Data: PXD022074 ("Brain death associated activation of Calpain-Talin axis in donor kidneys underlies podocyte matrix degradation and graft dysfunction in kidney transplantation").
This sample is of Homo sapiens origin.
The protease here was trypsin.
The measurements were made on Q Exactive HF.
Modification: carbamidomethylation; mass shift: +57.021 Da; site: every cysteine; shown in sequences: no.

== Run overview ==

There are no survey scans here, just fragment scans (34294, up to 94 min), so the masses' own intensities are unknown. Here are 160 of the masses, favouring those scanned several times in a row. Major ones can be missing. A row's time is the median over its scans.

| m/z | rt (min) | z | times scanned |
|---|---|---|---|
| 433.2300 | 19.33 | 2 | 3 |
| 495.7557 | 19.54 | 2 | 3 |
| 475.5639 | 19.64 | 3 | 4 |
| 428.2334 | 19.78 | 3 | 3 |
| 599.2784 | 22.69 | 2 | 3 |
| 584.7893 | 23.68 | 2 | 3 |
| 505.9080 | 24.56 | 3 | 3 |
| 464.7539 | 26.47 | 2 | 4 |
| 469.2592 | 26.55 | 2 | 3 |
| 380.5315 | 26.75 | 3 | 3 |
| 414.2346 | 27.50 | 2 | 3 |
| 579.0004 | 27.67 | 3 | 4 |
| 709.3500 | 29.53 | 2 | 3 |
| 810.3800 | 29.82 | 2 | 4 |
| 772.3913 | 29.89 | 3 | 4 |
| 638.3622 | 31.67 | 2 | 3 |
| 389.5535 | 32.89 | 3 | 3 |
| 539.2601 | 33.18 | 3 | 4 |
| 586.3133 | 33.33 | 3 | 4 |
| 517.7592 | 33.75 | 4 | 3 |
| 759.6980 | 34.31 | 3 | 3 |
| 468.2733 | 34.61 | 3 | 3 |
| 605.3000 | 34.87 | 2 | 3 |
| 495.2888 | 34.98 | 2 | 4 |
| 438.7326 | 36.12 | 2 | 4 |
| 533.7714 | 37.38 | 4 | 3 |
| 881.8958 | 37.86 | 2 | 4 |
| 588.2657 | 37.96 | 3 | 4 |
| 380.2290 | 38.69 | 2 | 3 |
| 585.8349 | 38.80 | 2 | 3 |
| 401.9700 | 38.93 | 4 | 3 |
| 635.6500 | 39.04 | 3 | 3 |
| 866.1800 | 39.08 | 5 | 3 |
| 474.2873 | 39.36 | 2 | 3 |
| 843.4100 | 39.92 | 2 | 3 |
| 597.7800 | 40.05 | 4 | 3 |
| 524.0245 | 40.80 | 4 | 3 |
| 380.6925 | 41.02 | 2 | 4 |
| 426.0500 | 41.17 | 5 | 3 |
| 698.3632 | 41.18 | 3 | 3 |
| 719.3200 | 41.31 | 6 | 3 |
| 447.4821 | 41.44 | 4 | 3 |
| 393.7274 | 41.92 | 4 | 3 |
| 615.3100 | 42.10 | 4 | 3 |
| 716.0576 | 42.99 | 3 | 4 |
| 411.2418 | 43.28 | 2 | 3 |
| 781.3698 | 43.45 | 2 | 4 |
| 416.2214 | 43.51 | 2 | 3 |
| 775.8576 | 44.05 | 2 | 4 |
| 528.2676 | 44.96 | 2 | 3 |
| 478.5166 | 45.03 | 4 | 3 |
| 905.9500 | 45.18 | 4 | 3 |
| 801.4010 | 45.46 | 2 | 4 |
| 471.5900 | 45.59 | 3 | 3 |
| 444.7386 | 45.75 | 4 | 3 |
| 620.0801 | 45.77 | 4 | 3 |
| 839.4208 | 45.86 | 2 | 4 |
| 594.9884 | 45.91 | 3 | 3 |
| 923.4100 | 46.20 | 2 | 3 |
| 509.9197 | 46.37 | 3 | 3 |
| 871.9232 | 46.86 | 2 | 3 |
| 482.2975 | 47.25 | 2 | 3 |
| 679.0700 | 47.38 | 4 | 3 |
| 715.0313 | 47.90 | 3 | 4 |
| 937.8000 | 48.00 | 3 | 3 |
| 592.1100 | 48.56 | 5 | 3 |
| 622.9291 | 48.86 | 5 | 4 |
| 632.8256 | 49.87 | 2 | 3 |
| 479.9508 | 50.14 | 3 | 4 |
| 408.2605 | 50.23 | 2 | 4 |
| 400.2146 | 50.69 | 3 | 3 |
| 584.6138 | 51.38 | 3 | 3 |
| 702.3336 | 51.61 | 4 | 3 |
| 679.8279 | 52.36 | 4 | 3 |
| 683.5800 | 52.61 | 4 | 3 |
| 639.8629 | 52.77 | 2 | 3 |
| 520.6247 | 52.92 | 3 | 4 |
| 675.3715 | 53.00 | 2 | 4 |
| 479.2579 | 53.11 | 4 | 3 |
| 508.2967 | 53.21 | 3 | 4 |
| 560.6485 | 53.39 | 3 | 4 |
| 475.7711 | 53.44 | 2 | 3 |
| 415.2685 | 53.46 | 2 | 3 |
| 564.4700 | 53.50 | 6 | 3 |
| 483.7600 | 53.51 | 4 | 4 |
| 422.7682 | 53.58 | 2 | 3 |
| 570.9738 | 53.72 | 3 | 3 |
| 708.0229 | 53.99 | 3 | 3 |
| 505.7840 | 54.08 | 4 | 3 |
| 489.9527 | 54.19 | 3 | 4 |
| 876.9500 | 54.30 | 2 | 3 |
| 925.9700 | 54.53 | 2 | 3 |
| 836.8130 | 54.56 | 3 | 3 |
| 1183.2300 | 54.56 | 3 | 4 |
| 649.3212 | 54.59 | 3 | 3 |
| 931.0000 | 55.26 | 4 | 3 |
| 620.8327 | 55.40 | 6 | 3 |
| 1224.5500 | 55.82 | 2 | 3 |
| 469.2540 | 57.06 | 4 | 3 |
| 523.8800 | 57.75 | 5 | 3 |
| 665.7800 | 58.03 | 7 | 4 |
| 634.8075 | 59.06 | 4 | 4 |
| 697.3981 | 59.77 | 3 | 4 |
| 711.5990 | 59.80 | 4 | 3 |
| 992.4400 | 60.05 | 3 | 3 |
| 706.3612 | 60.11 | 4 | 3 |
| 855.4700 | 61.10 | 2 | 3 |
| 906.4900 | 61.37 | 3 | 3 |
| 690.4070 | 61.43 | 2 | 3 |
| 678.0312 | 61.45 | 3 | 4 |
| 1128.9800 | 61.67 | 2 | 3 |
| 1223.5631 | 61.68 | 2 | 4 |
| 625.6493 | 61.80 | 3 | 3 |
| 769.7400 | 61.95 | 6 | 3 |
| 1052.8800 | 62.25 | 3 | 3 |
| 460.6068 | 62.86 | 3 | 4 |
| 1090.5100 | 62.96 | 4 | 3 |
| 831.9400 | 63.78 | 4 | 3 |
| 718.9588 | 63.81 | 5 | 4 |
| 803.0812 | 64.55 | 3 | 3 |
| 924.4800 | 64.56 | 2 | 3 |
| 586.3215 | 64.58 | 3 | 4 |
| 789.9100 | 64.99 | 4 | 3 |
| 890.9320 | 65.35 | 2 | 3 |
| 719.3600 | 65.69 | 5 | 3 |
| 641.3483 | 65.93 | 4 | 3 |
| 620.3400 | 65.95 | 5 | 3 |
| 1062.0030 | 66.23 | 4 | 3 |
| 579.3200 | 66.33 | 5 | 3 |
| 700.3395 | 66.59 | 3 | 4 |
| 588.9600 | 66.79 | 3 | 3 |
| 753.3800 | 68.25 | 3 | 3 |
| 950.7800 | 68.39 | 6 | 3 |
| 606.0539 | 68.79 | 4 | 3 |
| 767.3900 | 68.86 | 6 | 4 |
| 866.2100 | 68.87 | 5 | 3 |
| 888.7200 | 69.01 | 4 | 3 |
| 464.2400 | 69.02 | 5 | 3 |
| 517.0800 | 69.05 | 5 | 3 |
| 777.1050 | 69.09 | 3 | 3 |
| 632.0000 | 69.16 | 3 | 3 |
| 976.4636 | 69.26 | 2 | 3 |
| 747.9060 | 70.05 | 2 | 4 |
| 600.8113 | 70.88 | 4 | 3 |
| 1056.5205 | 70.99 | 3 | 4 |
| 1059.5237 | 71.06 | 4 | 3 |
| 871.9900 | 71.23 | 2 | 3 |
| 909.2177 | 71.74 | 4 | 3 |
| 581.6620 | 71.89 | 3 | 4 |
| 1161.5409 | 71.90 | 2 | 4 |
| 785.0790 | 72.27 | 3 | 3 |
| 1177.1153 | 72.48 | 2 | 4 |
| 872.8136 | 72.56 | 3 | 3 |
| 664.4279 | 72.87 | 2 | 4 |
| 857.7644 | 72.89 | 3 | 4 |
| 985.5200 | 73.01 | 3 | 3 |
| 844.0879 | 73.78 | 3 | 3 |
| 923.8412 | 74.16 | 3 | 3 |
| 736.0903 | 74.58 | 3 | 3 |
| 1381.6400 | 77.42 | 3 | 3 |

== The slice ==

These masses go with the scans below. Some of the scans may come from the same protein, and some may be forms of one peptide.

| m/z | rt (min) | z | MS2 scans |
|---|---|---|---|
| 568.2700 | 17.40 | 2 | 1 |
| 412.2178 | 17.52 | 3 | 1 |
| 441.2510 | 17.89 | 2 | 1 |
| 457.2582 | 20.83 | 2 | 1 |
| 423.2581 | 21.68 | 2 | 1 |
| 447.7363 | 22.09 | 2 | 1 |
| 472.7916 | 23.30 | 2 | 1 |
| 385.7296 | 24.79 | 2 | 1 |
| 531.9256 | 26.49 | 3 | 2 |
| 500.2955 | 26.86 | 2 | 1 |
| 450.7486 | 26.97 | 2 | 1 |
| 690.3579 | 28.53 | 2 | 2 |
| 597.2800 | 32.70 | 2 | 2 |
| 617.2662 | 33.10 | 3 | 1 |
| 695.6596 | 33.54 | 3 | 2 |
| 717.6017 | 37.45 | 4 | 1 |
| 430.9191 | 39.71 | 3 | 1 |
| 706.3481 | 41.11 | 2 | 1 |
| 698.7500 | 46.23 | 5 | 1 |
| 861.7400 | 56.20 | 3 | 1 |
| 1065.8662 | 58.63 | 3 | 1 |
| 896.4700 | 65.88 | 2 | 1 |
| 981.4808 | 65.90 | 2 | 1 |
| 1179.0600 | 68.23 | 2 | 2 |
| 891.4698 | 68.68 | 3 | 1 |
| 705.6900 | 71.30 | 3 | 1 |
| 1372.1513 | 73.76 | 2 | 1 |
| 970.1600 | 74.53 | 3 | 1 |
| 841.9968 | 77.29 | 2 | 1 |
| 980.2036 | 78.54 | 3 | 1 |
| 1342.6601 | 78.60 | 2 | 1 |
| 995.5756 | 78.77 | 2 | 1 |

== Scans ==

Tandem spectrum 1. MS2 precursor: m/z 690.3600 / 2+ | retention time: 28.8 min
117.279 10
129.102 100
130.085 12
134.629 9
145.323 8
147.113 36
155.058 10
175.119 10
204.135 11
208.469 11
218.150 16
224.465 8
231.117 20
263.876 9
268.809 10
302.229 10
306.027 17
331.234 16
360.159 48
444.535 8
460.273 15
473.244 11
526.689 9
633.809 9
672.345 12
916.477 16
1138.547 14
Interpreted peaks: no ion series assigned
Proposed peptide: unidentified

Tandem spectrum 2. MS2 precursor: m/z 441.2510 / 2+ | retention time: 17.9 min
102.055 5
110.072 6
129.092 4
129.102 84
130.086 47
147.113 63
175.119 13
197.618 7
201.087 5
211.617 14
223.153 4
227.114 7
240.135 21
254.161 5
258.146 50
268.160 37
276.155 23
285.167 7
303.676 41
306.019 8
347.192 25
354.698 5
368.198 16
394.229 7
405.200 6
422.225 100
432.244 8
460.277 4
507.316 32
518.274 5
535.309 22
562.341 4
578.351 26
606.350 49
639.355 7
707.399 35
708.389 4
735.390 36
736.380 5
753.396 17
Interpreted peaks:
147.11 → y1 +K
276.16 → y2 +E
347.19 → y3 +A
460.28 → y4 +I
285.17 → b2 +RQ
422.23 → b3 +H
535.31 → b4 +I
268.16 → b4(2+)
606.35 → b5 +A
303.68 → b5(2+)
735.39 → b6 +E
368.20 → b6(2+)
129.10 → y1-H2O
130.09 → y1-NH3
258.15 → y2-H2O
405.20 → b3-NH3
394.23 → a3
507.32 → a4
578.35 → a5
707.40 → a6
432.24 → precursor-H2O(2+)
201.09 → AE internal
102.06 → imm(E)
110.07 → imm(H)
Proposed peptide: RQHIAEK (confidence 0.99)
Protein: Protein Niban 2 (NIBAN2, Q96TA1)

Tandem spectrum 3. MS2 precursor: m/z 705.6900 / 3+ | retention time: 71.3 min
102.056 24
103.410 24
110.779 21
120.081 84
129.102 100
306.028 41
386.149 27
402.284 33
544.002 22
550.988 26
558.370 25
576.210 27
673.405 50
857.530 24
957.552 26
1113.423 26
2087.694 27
Interpreted peaks:
402.28 → y3 +VKR
558.37 → y5 +GV
673.41 → y6 +D
857.53 → y8 +AL
102.06 → imm(E)
120.08 → imm(F)
Proposed peptide: KYWLTCFEEALDGVVKR selected as M+1 (confidence 0.90)
Protein: 4'-phosphopantetheine phosphatase (PANK4, Q9NVE7)

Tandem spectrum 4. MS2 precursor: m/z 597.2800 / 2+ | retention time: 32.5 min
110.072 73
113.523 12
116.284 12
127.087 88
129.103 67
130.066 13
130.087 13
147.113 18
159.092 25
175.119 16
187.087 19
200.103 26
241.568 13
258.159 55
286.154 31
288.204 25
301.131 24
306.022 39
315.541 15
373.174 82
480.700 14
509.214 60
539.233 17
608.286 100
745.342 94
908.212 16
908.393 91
Interpreted peaks:
175.12 → y1 +R
509.21 → y4 +CSS
608.29 → y5 +V
745.34 → y6 +H
373.17 → y6(2+)
286.15 → b2 +VW
539.23 → y8-NH3(2+)
258.16 → a2
301.13 → YH internal
110.07 → imm(H)
159.09 → imm(W)
Proposed peptide: VWYHVCSSR (confidence 0.99)
Protein: ATP-dependent RNA helicase DDX1 (DDX1, Q92499)

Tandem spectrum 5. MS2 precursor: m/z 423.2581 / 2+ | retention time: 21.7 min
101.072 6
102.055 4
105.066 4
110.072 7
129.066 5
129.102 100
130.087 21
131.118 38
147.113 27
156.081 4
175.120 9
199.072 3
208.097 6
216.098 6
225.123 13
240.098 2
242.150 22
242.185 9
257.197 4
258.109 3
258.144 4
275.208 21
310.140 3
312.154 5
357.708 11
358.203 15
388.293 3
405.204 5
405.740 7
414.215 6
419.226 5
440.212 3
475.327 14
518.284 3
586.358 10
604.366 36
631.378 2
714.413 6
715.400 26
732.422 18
Interpreted peaks:
147.11 → y1 +K
275.21 → y2 +K
388.29 → y3 +L
475.33 → y4 +S
604.37 → y5 +E
732.42 → y6 +Q
242.15 → b2 +LQ
129.10 → y1-H2O
130.09 → y1-NH3
257.20 → y2-H2O
586.36 → y5-H2O
714.41 → y6-H2O
715.40 → y6-NH3
357.71 → y6-H2O(2+)
358.20 → y6-NH3(2+)
225.12 → b2-NH3
440.21 → b4-H2O
240.10 → QE-H2O internal
242.19 → LK internal
258.11 → QE internal
101.07 → imm(Q)
102.06 → imm(E)
Proposed peptide: LQESLKK (confidence 0.99)
Protein: Pyridoxal-dependent decarboxylase domain-containing protein 1 (PDXDC1, Q6P996) (or a close relative)

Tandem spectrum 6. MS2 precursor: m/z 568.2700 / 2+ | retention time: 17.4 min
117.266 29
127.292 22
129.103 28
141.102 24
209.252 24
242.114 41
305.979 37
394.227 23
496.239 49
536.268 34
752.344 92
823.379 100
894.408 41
Interpreted peaks:
536.27 → y4
752.34 → y6 +SE
823.38 → y7 +A
894.41 → y8 +A
496.24 → y9(2+) +P
242.11 → b3 +SGP
Proposed peptide: SGPAASEHSHR (confidence 0.90)
Protein: Segment polarity protein dishevelled homolog DVL-3 (DVL3, Q92997)

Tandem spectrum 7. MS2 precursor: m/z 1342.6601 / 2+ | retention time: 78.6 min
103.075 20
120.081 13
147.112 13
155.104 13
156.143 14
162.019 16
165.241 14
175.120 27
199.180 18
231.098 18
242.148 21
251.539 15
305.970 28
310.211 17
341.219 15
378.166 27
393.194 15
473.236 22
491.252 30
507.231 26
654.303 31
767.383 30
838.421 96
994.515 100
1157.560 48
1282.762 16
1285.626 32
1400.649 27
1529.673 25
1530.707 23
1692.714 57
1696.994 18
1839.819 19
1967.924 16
Interpreted peaks:
175.12 → y1 +R
393.19 → y3 +SM
507.23 → y4 +N
654.30 → y5 +F
767.38 → y6 +L
838.42 → y7 +A
994.52 → y9 +GV
1157.56 → y10 +Y
1285.63 → y11 +Q
1400.65 → y12 +D
1839.82 → y15 +FYE
1967.92 → y16 +Q
310.21 → b3-H2O
199.18 → a2
231.10 → TE internal
242.15 → LQ internal
341.22 → GVAL internal
378.17 → TEF internal
120.08 → imm(F)
Proposed peptide: ILTEFLQFYEDQYGVALFNSMR (confidence 0.99)
Protein: Protein Niban 2 (NIBAN2, Q96TA1)

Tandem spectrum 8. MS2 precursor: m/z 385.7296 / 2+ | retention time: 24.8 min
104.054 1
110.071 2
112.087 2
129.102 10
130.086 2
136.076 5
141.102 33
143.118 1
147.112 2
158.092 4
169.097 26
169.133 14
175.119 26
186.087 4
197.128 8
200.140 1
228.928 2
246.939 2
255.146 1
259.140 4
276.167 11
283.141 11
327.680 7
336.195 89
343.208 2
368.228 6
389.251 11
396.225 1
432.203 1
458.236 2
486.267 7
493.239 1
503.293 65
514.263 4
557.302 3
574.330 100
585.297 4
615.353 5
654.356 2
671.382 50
Interpreted peaks:
175.12 → y1 +R
276.17 → y2 +T
389.25 → y3 +I
503.29 → y4 +N
574.33 → y5 +A
671.38 → y6 +P
336.20 → y6(2+)
197.13 → b2 +VP
158.09 → y1-NH3
259.14 → y2-NH3
486.27 → y4-NH3
557.30 → y5-NH3
654.36 → y6-NH3
327.68 → y6-NH3(2+)
169.13 → a2
141.10 → PA-CO internal
169.10 → PA internal
186.09 → AN internal
283.14 → PAN internal
396.23 → PANI internal
112.09 → imm(R-NH3)
Proposed peptide: VPANITR (confidence 0.99)
Protein: Epidermal growth factor receptor kinase substrate 8 (EPS8, Q12929)

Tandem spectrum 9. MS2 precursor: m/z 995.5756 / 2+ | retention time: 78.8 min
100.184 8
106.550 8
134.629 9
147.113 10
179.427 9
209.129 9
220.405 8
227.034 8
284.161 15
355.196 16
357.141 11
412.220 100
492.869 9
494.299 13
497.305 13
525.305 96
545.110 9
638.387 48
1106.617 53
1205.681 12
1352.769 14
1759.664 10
Interpreted peaks:
147.11 → y1 +K
494.30 → y4 +LYA
1106.62 → y12
1205.68 → y13 +V
1352.77 → y14 +F
284.16 → b3 +[Acetyl]-IAG
355.20 → b4 +A
412.22 → b5 +G
525.31 → b6 +L
638.39 → b7 +L
209.13 → b2-H2O
Proposed peptide: [Acetyl]-IAGAGLLFVGGGIGGTILYAK (confidence 0.40)
Protein: MICOS complex subunit MIC60 (IMMT, Q16891), if the peptide is right

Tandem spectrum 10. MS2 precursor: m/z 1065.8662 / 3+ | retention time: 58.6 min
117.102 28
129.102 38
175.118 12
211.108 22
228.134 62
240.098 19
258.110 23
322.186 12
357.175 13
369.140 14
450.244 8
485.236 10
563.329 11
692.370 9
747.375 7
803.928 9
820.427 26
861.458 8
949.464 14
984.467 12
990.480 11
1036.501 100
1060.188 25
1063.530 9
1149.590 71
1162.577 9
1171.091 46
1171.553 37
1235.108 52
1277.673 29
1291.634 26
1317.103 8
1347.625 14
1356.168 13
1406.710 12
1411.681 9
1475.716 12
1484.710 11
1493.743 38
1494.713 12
Interpreted peaks:
175.12 → y1 +R
322.19 → y2 +F
450.24 → y3 +Q
563.33 → y4 +L
692.37 → y5 +E
820.43 → y6 +Q
949.46 → y7 +E
1036.50 → y8 +S
1149.59 → y9 +L
1277.67 → y10 +K
1406.71 → y11 +E
1493.74 → y12 +S
747.38 → y12(2+)
803.93 → y13(2+) +L
1171.09 → y19(2+)
1235.11 → y20(2+) +K
1291.63 → y21(2+) +L
1356.17 → y22(2+) +E
1484.71 → y24(2+) +EQ
228.13 → b2 +VQ
357.18 → b3 +E
485.24 → b4 +Q
1347.63 → b11
1475.72 → b12 +Q
1162.58 → y19-NH3(2+)
1411.68 → y23-NH3(2+)
211.11 → b2-NH3
1060.19 → precursor-NH3(3+)
240.10 → QE-H2O internal
258.11 → QE internal
Proposed peptide: VQEQELKSEFEQNLSEKLSEQELQFR (confidence 0.99)
Protein: MICOS complex subunit MIC60 (IMMT, Q16891)

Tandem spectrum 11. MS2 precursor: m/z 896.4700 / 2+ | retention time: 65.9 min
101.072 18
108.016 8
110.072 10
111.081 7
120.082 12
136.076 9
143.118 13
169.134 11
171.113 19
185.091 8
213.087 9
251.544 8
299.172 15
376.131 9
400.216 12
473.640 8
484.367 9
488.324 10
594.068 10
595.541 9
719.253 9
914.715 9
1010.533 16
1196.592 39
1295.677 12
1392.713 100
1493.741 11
Interpreted peaks:
488.32 → y4
1010.53 → y8
1196.59 → y9 +W
1295.68 → y10 +V
1392.71 → y11 +P
1493.74 → y12 +T
171.11 → b2 +GL
299.17 → b3 +Q
400.22 → b4 +T
143.12 → a2
101.07 → imm(Q)
136.08 → imm(Y)
Proposed peptide: GLQTPVWTEYESILR (confidence 0.99)
Protein: Fucose mutarotase (FUOM, A2VDF0)

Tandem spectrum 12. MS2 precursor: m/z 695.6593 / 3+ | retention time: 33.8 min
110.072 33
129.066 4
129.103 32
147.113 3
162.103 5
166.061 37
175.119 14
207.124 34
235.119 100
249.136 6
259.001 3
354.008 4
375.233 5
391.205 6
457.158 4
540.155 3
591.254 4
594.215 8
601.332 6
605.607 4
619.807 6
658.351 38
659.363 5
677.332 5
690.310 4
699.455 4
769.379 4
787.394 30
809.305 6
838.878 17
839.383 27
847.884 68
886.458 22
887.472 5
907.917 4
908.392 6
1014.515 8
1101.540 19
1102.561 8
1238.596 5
Interpreted peaks:
175.12 → y1 +R
375.23 → y3 +SL
601.33 → y5 +PE
658.35 → y6 +G
787.39 → y7 +E
886.46 → y8 +V
1014.52 → y9 +Q
1101.54 → y10 +S
1238.60 → y11 +H
619.81 → y11(2+)
677.33 → y12(2+) +D
847.88 → y15(2+) +PED
391.21 → b4
769.38 → y7-H2O
838.88 → y15-H2O(2+)
839.38 → y15-NH3(2+)
907.92 → y16-NH3(2+)
591.25 → b11-H2O(2+)
129.10 → a2
207.12 → PH-CO internal
235.12 → PH internal
457.16 → PEDD internal
594.22 → PEDDH internal
110.07 → imm(H)
Proposed peptide: GVPHPEDDHSQVEGPESLR (confidence 0.99)
Protein: Pyridoxal-dependent decarboxylase domain-containing protein 1 (PDXDC1, Q6P996)

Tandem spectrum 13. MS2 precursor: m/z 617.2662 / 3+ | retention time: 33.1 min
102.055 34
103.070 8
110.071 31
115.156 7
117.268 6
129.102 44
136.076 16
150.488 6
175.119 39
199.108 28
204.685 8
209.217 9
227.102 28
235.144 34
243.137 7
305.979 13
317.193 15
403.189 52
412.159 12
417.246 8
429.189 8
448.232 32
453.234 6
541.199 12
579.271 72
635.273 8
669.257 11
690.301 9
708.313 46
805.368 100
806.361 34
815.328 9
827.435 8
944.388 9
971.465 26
Interpreted peaks:
175.12 → y1 +R
317.19 → y3 +AA
448.23 → y4 +M
579.27 → y5 +M
708.31 → y6 +E
805.37 → y7 +P
403.19 → y7(2+)
429.19 → b3 +QYH
815.33 → b6 +EQE
944.39 → b7 +E
690.30 → y6-H2O
412.16 → b3-NH3
541.20 → b4-NH3
669.26 → b5-NH3
199.11 → TP internal
227.10 → PE internal
102.06 → imm(E)
110.07 → imm(H)
136.08 → imm(Y)
Proposed peptide: QYHEQEETPEMMAAR (confidence 0.99)
Protein: Epidermal growth factor receptor kinase substrate 8 (EPS8, Q12929)

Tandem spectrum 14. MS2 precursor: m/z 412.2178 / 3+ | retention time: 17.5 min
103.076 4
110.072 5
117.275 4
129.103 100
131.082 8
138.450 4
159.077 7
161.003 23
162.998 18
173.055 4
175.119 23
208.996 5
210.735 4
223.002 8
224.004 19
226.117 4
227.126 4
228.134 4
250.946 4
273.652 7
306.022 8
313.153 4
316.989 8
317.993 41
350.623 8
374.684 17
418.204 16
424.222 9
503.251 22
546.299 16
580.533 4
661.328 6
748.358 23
Interpreted peaks:
175.12 → y1 +R
418.20 → y3 +QD
546.30 → y4 +K
273.65 → y4(2+)
661.33 → y5 +D
748.36 → y6 +S
374.68 → y6(2+)
424.22 → y7(2+) +V
503.25 → y9(2+) +SA
Proposed peptide: TKSAVSDKQDR (confidence 0.99)
Protein: Heat shock 70 kDa protein 4L (HSPA4L, O95757)

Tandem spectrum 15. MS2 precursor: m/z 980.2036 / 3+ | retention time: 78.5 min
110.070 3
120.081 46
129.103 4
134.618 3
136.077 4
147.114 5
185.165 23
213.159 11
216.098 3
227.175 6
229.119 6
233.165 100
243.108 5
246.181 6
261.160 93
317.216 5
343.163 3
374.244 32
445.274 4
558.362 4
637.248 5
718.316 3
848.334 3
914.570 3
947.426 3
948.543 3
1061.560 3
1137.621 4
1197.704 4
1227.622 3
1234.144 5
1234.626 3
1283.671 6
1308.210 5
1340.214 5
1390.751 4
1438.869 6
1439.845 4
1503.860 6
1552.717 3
Interpreted peaks:
147.11 → y1 +K
246.18 → y2 +V
317.22 → y3 +A
445.27 → y4 +Q
558.36 → y5 +L
914.57 → y8 +KDI
1061.56 → y18(2+)
261.16 → b2 +FI
374.24 → b3 +L
129.10 → y1-H2O
1438.87 → y13-CH4SO
233.17 → a2
185.17 → LV-CO internal
213.16 → LV internal
216.10 → NT internal
227.18 → IL internal
229.12 → VE internal
343.16 → VEN internal
120.08 → imm(F)
136.08 → imm(Y)
Proposed peptide: FILVENTYEEVVLQTVM[Oxidation]KDILQAVK (confidence 0.90)
Protein: Protein Niban 2 (NIBAN2, Q96TA1)

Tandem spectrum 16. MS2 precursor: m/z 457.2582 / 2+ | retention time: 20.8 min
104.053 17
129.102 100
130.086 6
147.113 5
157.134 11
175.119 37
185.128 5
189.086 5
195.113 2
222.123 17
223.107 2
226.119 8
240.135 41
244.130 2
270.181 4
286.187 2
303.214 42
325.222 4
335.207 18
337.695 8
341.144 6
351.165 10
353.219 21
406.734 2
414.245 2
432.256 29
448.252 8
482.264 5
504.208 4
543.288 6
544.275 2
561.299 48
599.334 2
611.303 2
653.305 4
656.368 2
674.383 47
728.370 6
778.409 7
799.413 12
Interpreted peaks:
175.12 → y1 +R
303.21 → y2 +K
432.26 → y3 +E
561.30 → y4 +E
674.38 → y5 +L
337.70 → y5(2+)
240.14 → b2 +[Gln->pyro-Glu]-QK
353.22 → b3 +L
482.26 → b4 +E
611.30 → b5 +E
286.19 → y2-NH3
414.25 → y3-H2O
543.29 → y4-H2O
544.28 → y4-NH3
656.37 → y5-H2O
222.12 → b2-H2O
223.11 → b2-NH3
335.21 → b3-H2O
325.22 → a3
448.25 → precursor-H2O(2+)
Proposed peptide: [Gln->pyro-Glu]-QKLEEKR (confidence 0.99)
Protein: MICOS complex subunit MIC60 (IMMT, Q16891)

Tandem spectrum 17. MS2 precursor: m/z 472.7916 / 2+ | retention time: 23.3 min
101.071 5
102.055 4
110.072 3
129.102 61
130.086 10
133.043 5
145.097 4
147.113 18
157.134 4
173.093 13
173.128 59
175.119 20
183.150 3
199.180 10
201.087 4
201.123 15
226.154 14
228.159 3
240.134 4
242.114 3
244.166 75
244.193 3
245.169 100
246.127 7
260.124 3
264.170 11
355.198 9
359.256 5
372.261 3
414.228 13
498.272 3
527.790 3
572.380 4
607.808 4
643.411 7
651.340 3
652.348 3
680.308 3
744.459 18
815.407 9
Interpreted peaks:
147.11 → y1 +K
244.17 → y2 +P
372.26 → y3 +K
572.38 → y5 +SI
643.41 → y6 +A
744.46 → y7 +T
201.12 → b2 +TV
129.10 → y1-H2O
130.09 → y1-NH3
226.15 → y2-H2O
355.20 → b4-H2O
173.13 → a2
242.11 → TAS-H2O internal
260.12 → TAS internal
Proposed peptide: TVTASIKPK (confidence 0.99)
Protein: Prolyl 3-hydroxylase 2 (P3H2, Q8IVL5)

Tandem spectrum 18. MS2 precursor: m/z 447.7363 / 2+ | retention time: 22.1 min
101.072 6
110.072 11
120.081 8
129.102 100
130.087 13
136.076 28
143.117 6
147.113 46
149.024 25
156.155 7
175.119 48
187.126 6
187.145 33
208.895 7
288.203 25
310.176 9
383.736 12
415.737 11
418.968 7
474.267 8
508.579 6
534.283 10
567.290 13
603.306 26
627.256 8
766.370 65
Interpreted peaks:
175.12 → y1 +R
288.20 → y2 +I
474.27 → y4 +GE
603.31 → y5 +E
766.37 → y6 +Y
136.08 → imm(Y)
Proposed peptide: KYEGEIR (confidence 0.99)
Protein: Cingulin-like protein 1 (CGNL1, Q0VF96)

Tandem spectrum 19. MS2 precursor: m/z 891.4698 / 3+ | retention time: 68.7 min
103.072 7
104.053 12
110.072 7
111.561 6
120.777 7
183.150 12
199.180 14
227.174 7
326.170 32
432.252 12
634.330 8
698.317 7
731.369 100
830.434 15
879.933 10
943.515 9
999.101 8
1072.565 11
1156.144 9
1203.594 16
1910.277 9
Interpreted peaks:
432.25 → y3 +KER
731.37 → y6 +PSD
830.43 → y7 +V
943.52 → y8 +L
1072.57 → y9 +E
1203.59 → y10 +M
227.17 → b2 +LL
199.18 → a2
326.17 → PLD internal
104.05 → imm(M)
Proposed peptide: LLPLDTYVESPAAVMELVPSDKER (confidence 0.90)
Protein: Fucose mutarotase (FUOM, A2VDF0)

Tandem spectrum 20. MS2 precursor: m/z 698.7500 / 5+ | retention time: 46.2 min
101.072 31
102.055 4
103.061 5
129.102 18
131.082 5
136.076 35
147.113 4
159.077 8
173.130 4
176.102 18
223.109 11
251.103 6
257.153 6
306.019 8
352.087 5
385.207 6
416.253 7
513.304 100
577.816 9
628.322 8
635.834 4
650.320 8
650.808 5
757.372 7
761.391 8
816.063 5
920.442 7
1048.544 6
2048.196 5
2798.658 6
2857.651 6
Interpreted peaks: no ion series assigned
Proposed peptide: no confident match

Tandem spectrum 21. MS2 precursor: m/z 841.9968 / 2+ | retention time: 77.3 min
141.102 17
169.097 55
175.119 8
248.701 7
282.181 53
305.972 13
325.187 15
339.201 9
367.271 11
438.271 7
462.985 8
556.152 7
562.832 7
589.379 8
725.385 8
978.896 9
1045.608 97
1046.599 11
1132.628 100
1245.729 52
Interpreted peaks:
175.12 → y1 +R
1045.61 → y9
1132.63 → y10 +S
1245.73 → y11 +L
325.19 → b4
438.27 → b5 +L
141.10 → PA-CO internal
169.10 → PA internal
282.18 → PAL internal
Proposed peptide: GVPALLSPELLYALAR (confidence 0.90)
Protein: Fucose mutarotase (FUOM, A2VDF0)

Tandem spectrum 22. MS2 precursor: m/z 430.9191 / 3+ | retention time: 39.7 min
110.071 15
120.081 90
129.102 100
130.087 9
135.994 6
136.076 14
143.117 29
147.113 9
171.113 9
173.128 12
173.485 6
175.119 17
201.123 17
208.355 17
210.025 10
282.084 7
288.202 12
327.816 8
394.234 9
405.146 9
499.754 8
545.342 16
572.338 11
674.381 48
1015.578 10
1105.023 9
Interpreted peaks:
175.12 → y1 +R
288.20 → y2 +L
545.34 → y4 +EK
674.38 → y5 +E
394.23 → y6(2+) +I
1015.58 → y8 +DL
572.34 → y9(2+) +K
120.08 → imm(F)
Proposed peptide: FKDLIEEKLR (confidence 0.99)
Protein: 4'-phosphopantetheine phosphatase (PANK4, Q9NVE7)

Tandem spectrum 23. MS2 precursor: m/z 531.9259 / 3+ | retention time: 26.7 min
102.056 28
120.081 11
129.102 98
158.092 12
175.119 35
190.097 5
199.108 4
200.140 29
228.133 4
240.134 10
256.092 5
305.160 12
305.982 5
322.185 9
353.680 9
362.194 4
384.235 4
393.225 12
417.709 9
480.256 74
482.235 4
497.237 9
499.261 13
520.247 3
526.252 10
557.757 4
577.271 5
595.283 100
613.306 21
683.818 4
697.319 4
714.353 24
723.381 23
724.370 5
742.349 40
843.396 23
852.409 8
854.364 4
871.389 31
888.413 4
Interpreted peaks:
175.12 → y1 +R
322.19 → y2 +F
393.23 → y3 +A
480.26 → y4 +S
595.28 → y5 +D
723.38 → y6 +K
362.19 → y6(2+)
852.41 → y7 +E
683.82 → y11(2+)
228.13 → b2 +NI
384.24 → b3 +R
499.26 → b4 +D
613.31 → b5 +N
742.35 → b6 +E
871.39 → b7 +E
557.76 → b9(2+) +KD
158.09 → y1-NH3
305.16 → y2-NH3
577.27 → y5-H2O
353.68 → y6-NH3(2+)
417.71 → y7-H2O(2+)
482.24 → b4-NH3
854.36 → b7-NH3
200.14 → a2
714.35 → a6
843.40 → a7
526.25 → precursor-NH3(3+)
102.06 → imm(E)
120.08 → imm(F)
Proposed peptide: NIRDNEEKDSAFR (confidence 0.99)
Protein: Transportin-1 (TNPO1, Q92973) (or a close relative)

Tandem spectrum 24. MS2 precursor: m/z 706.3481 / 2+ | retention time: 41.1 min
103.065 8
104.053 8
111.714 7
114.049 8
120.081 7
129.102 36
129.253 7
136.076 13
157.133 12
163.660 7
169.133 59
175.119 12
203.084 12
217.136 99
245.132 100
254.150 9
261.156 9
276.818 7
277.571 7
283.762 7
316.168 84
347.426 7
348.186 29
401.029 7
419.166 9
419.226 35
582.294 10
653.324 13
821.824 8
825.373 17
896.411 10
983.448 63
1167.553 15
Interpreted peaks:
261.16 → y2 +NK
348.19 → y3 +S
419.23 → y4 +A
582.29 → y5 +Y
653.32 → y6 +A
825.37 → y8 +GD
896.41 → y9 +A
983.45 → y10 +S
1167.55 → y12 +AI
245.13 → b2 +IM
316.17 → b3 +A
129.10 → y1-H2O
217.14 → a2
203.08 → MA internal
104.05 → imm(M)
136.08 → imm(Y)
Proposed peptide: IMAISAGDAYASNK (confidence 0.99)
Protein: Plakophilin-2 (PKP2, Q99959)

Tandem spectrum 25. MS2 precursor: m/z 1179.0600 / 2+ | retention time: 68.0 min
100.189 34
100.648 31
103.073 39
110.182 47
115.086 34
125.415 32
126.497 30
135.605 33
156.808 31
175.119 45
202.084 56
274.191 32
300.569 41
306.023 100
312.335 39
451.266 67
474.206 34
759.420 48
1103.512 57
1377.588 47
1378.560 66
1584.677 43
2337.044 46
Interpreted peaks:
175.12 → y1 +R
274.19 → y2 +V
759.42 → y6
1584.68 → y12
202.08 → b2 +SN
Proposed peptide: SNILTLMYQCMQDKMPEVR (confidence 0.90)
Protein: Transportin-1 (TNPO1, Q92973)

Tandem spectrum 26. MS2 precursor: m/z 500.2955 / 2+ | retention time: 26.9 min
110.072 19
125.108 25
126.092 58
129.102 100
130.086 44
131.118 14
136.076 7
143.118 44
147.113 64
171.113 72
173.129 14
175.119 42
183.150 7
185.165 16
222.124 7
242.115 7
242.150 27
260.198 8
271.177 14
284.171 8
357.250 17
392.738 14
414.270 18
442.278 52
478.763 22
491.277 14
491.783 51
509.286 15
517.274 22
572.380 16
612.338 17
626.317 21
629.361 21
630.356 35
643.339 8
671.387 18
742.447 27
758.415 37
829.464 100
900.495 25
Interpreted peaks:
147.11 → y1 +K
260.20 → y2 +L
357.25 → y3 +P
414.27 → y4 +G
629.36 → y6 +QS
742.45 → y7 +I
171.11 → b1 +[Acetyl]-K
643.34 → b6
129.10 → y1-H2O
130.09 → y1-NH3
242.15 → y5-H2O(2+)
612.34 → y6-NH3
626.32 → b6-NH3
143.12 → a1
491.78 → precursor-NH3(2+)
242.12 → SGP internal
Proposed peptide: [Acetyl]-KSIQSGPLK (confidence 0.90)
Protein: MICOS complex subunit MIC60 (IMMT, Q16891)

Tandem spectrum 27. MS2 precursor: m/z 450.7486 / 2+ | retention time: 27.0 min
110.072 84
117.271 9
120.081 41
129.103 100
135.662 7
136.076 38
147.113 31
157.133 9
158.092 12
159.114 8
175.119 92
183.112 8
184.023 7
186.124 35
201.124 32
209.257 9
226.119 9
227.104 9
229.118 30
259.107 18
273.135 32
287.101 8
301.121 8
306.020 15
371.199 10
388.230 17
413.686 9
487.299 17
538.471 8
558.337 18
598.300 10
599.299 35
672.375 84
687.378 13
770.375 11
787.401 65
Interpreted peaks:
175.12 → y1 +R
388.23 → y3 +NV
487.30 → y4 +V
558.34 → y5 +A
672.38 → y6 +N
787.40 → y7 +D
229.12 → b2 +ID
158.09 → y1-NH3
371.20 → y3-NH3
770.38 → y7-NH3
201.12 → a2
Proposed peptide: IDNAVNVR (confidence 0.99)
Protein: Threonine--tRNA ligase 2, cytoplasmic (TARS3, A2RTX5)

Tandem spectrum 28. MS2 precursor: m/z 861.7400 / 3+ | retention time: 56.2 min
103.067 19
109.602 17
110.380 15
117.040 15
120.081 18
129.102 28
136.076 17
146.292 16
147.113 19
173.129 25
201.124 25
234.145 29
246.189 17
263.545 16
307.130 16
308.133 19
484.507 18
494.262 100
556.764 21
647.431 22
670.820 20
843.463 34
Interpreted peaks:
147.11 → y1 +K
234.15 → y2 +S
494.26 → y4 +PY
201.12 → b2 +SL
556.76 → b9(2+)
129.10 → y1-H2O
173.13 → a2
120.08 → imm(F)
136.08 → imm(Y)
Proposed peptide: SLLDTREHCLNEFNFPDPYSK selected as M+1 (confidence 0.55); alternatively SLLDTREHCLN[Deamidated]EFNFPDPYSK (confidence 0.30); alternatively SLLDTREHCLNEFN[Deamidated]FPDPYSK (confidence 0.05)
Deamidation and a 13C precursor both add about 1 Da.
Protein: 4'-phosphopantetheine phosphatase (PANK4, Q9NVE7)

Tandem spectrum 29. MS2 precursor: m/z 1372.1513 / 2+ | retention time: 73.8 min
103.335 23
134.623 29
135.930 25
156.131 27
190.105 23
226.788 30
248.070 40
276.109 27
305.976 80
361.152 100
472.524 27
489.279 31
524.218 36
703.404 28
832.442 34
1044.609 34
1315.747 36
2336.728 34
Interpreted peaks:
489.28 → y5
703.40 → y7 +TI
832.44 → y8 +E
1044.61 → y10 +LV
1315.75 → y13 +AAE
248.07 → b2 +SC
361.15 → b3 +L
524.22 → b4 +Y
Proposed peptide: SCLYVGM[Oxidation]ASDNVDAAELVETIAATAR (confidence 0.90)
Protein: Pyridoxal-dependent decarboxylase domain-containing protein 1 (PDXDC1, Q6P996)

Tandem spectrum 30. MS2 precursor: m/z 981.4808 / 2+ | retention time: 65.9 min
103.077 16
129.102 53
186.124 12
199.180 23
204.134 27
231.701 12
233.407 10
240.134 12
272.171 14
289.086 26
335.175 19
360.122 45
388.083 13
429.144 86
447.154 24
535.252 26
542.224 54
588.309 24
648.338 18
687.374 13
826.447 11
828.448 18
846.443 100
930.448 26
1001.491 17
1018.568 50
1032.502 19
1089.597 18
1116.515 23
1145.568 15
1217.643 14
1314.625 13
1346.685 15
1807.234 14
Interpreted peaks:
204.13 → y2 +GK
335.18 → y3 +M
535.25 → y5 +AE
648.34 → y6 +L
846.44 → y8 +PT
1032.50 → y10 +AD
289.09 → b2 +[Acetyl]-MD
360.12 → b3 +A
447.15 → b4 +S
930.45 → b8
1001.49 → b9 +A
1116.52 → b10 +D
1314.63 → b12 +PT
129.10 → y1-H2O
186.12 → y2-H2O
828.45 → y16-H2O(2+)
429.14 → b4-H2O
542.22 → b5-H2O
Proposed peptide: [Acetyl]-MDASLEKIADPTLAEMGK (confidence 0.99)
Protein: Pyridoxal-dependent decarboxylase domain-containing protein 1 (PDXDC1, Q6P996) (or a close relative)

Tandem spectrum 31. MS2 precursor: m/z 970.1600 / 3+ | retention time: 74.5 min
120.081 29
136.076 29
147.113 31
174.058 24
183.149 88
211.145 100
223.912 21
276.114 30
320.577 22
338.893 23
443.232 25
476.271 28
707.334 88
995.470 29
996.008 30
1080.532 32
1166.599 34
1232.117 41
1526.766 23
Interpreted peaks:
147.11 → y1 +K
476.27 → y4 +IES
707.33 → y6 +AC
1080.53 → y20(2+)
1166.60 → y22(2+) +TA
1232.12 → y23(2+) +M
443.23 → PLMT internal
120.08 → imm(F)
Proposed peptide: FSPLMTAAVLGTRGEDVDQLVACIESK selected as M+1 (confidence 0.60)
Protein: Pyridoxal-dependent decarboxylase domain-containing protein 1 (PDXDC1, Q6P996), if the peptide is right

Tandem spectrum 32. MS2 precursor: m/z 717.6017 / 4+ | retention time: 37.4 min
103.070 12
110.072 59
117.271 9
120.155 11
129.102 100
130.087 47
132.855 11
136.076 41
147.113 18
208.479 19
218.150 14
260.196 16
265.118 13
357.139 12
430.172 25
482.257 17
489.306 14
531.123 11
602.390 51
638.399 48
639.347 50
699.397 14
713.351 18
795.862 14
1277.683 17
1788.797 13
Interpreted peaks:
147.11 → y1 +K
260.20 → y2 +L
638.40 → y6
1277.68 → y12
639.35 → y12(2+)
430.17 → b3 +YEH
795.86 → b14(2+)
129.10 → y1-H2O
130.09 → y1-NH3
265.12 → a2
713.35 → precursor-NH3(4+)
110.07 → imm(H)
136.08 → imm(Y)
Proposed peptide: YEHANDDKSSLKSDPEGENIHAGLLK (confidence 0.60)
Protein: Pyridoxal-dependent decarboxylase domain-containing protein 1 (PDXDC1, Q6P996), if the peptide is right

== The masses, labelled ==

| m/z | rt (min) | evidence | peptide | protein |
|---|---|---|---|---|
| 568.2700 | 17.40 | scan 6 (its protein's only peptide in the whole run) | SGPAASEHSHR | DVL3 (rests on one peptide) |
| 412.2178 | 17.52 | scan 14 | TKSAVSDKQDR | HSPA4L |
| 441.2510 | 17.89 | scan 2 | RQHIAEK | NIBAN2 |
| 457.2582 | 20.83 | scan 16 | [Gln->pyro-Glu]-QKLEEKR | IMMT |
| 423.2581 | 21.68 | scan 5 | LQESLKK | PDXDC1 (or a close relative) |
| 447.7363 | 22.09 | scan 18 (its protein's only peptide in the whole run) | KYEGEIR | CGNL1 (rests on one peptide) |
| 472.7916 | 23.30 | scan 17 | TVTASIKPK | P3H2 |
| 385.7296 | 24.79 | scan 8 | VPANITR | EPS8 |
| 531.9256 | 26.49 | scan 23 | NIRDNEEKDSAFR | TNPO1 (or a close relative) |
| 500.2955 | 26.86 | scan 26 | [Acetyl]-KSIQSGPLK | IMMT |
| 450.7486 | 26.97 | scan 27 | IDNAVNVR | TARS3 |
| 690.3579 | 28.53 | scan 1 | not assigned | - |
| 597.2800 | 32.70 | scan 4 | VWYHVCSSR | DDX1 |
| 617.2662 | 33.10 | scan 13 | QYHEQEETPEMMAAR | EPS8 |
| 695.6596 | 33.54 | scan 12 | GVPHPEDDHSQVEGPESLR | PDXDC1 |
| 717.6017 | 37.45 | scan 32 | YEHANDDKSSLKSDPEGENIHAGLLK (uncertain) | PDXDC1, if the peptide is right |
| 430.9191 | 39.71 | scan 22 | FKDLIEEKLR | PANK4 |
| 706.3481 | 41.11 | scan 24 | IMAISAGDAYASNK | PKP2 |
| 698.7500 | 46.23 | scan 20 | not assigned | - |
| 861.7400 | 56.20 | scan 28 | SLLDTREHCLNEFNFPDPYSK selected as M+1 (uncertain) | PANK4 |
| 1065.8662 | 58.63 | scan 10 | VQEQELKSEFEQNLSEKLSEQELQFR | IMMT |
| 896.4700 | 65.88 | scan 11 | GLQTPVWTEYESILR | FUOM |
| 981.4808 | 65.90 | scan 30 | [Acetyl]-MDASLEKIADPTLAEMGK | PDXDC1 (or a close relative) |
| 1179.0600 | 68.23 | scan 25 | SNILTLMYQCMQDKMPEVR | TNPO1 |
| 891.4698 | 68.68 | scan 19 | LLPLDTYVESPAAVMELVPSDKER | FUOM |
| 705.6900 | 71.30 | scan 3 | KYWLTCFEEALDGVVKR selected as M+1 | PANK4 |
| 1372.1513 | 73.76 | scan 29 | SCLYVGM[Oxidation]ASDNVDAAELVETIAATAR | PDXDC1 |
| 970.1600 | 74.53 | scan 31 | FSPLMTAAVLGTRGEDVDQLVACIESK selected as M+1 (uncertain) | PDXDC1, if the peptide is right |
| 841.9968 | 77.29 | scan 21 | GVPALLSPELLYALAR | FUOM |
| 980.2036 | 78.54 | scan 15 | FILVENTYEEVVLQTVM[Oxidation]KDILQAVK | NIBAN2 |
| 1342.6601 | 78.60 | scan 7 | ILTEFLQFYEDQYGVALFNSMR | NIBAN2 |
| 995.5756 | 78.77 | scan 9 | [Acetyl]-IAGAGLLFVGGGIGGTILYAK (only a guess) | IMMT, if the peptide is right |

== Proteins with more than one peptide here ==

- Scans 2, 7 and 15: 3 peptides of Protein Niban 2 (NIBAN2, Q96TA1). These scans cover residues 14-20, 24-45 and 530-554 of its 746 residues.
- Scans 3, 22 and 28: 3 peptides of 4'-phosphopantetheine phosphatase (PANK4, Q9NVE7). These scans cover residues 130-139, 446-462 and 505-525 of its 773 residues.
- Scans 5, 12, 29 and 30: 4 peptides of Pyridoxal-dependent decarboxylase domain-containing protein 1 (PDXDC1, Q6P996). These scans cover residues 1-18, 367-373, 572-597 and 770-788 of its 788 residues. 2 of the peptides could also come from a close relative. Scans 31 and 32 may belong here too.
- Scans 8 and 13: 2 peptides of Epidermal growth factor receptor kinase substrate 8 (EPS8, Q12929). These scans cover residues 251-265 and 650-656 of its 822 residues.
- Scans 10, 16 and 26: 3 peptides of MICOS complex subunit MIC60 (IMMT, Q16891). These scans cover residues 102-110, 437-443 and 500-525 of its 758 residues. Scan 9 may belong here too.
- Scans 11, 19 and 21: 3 peptides of Fucose mutarotase (FUOM, A2VDF0). These scans cover residues 6-21 and 65-103 of its 154 residues.
- Scans 23 and 25: 2 peptides of Transportin-1 (TNPO1, Q92973). These scans cover residues 674-692 and 811-823 of its 898 residues. 1 of the peptides could also come from a close relative.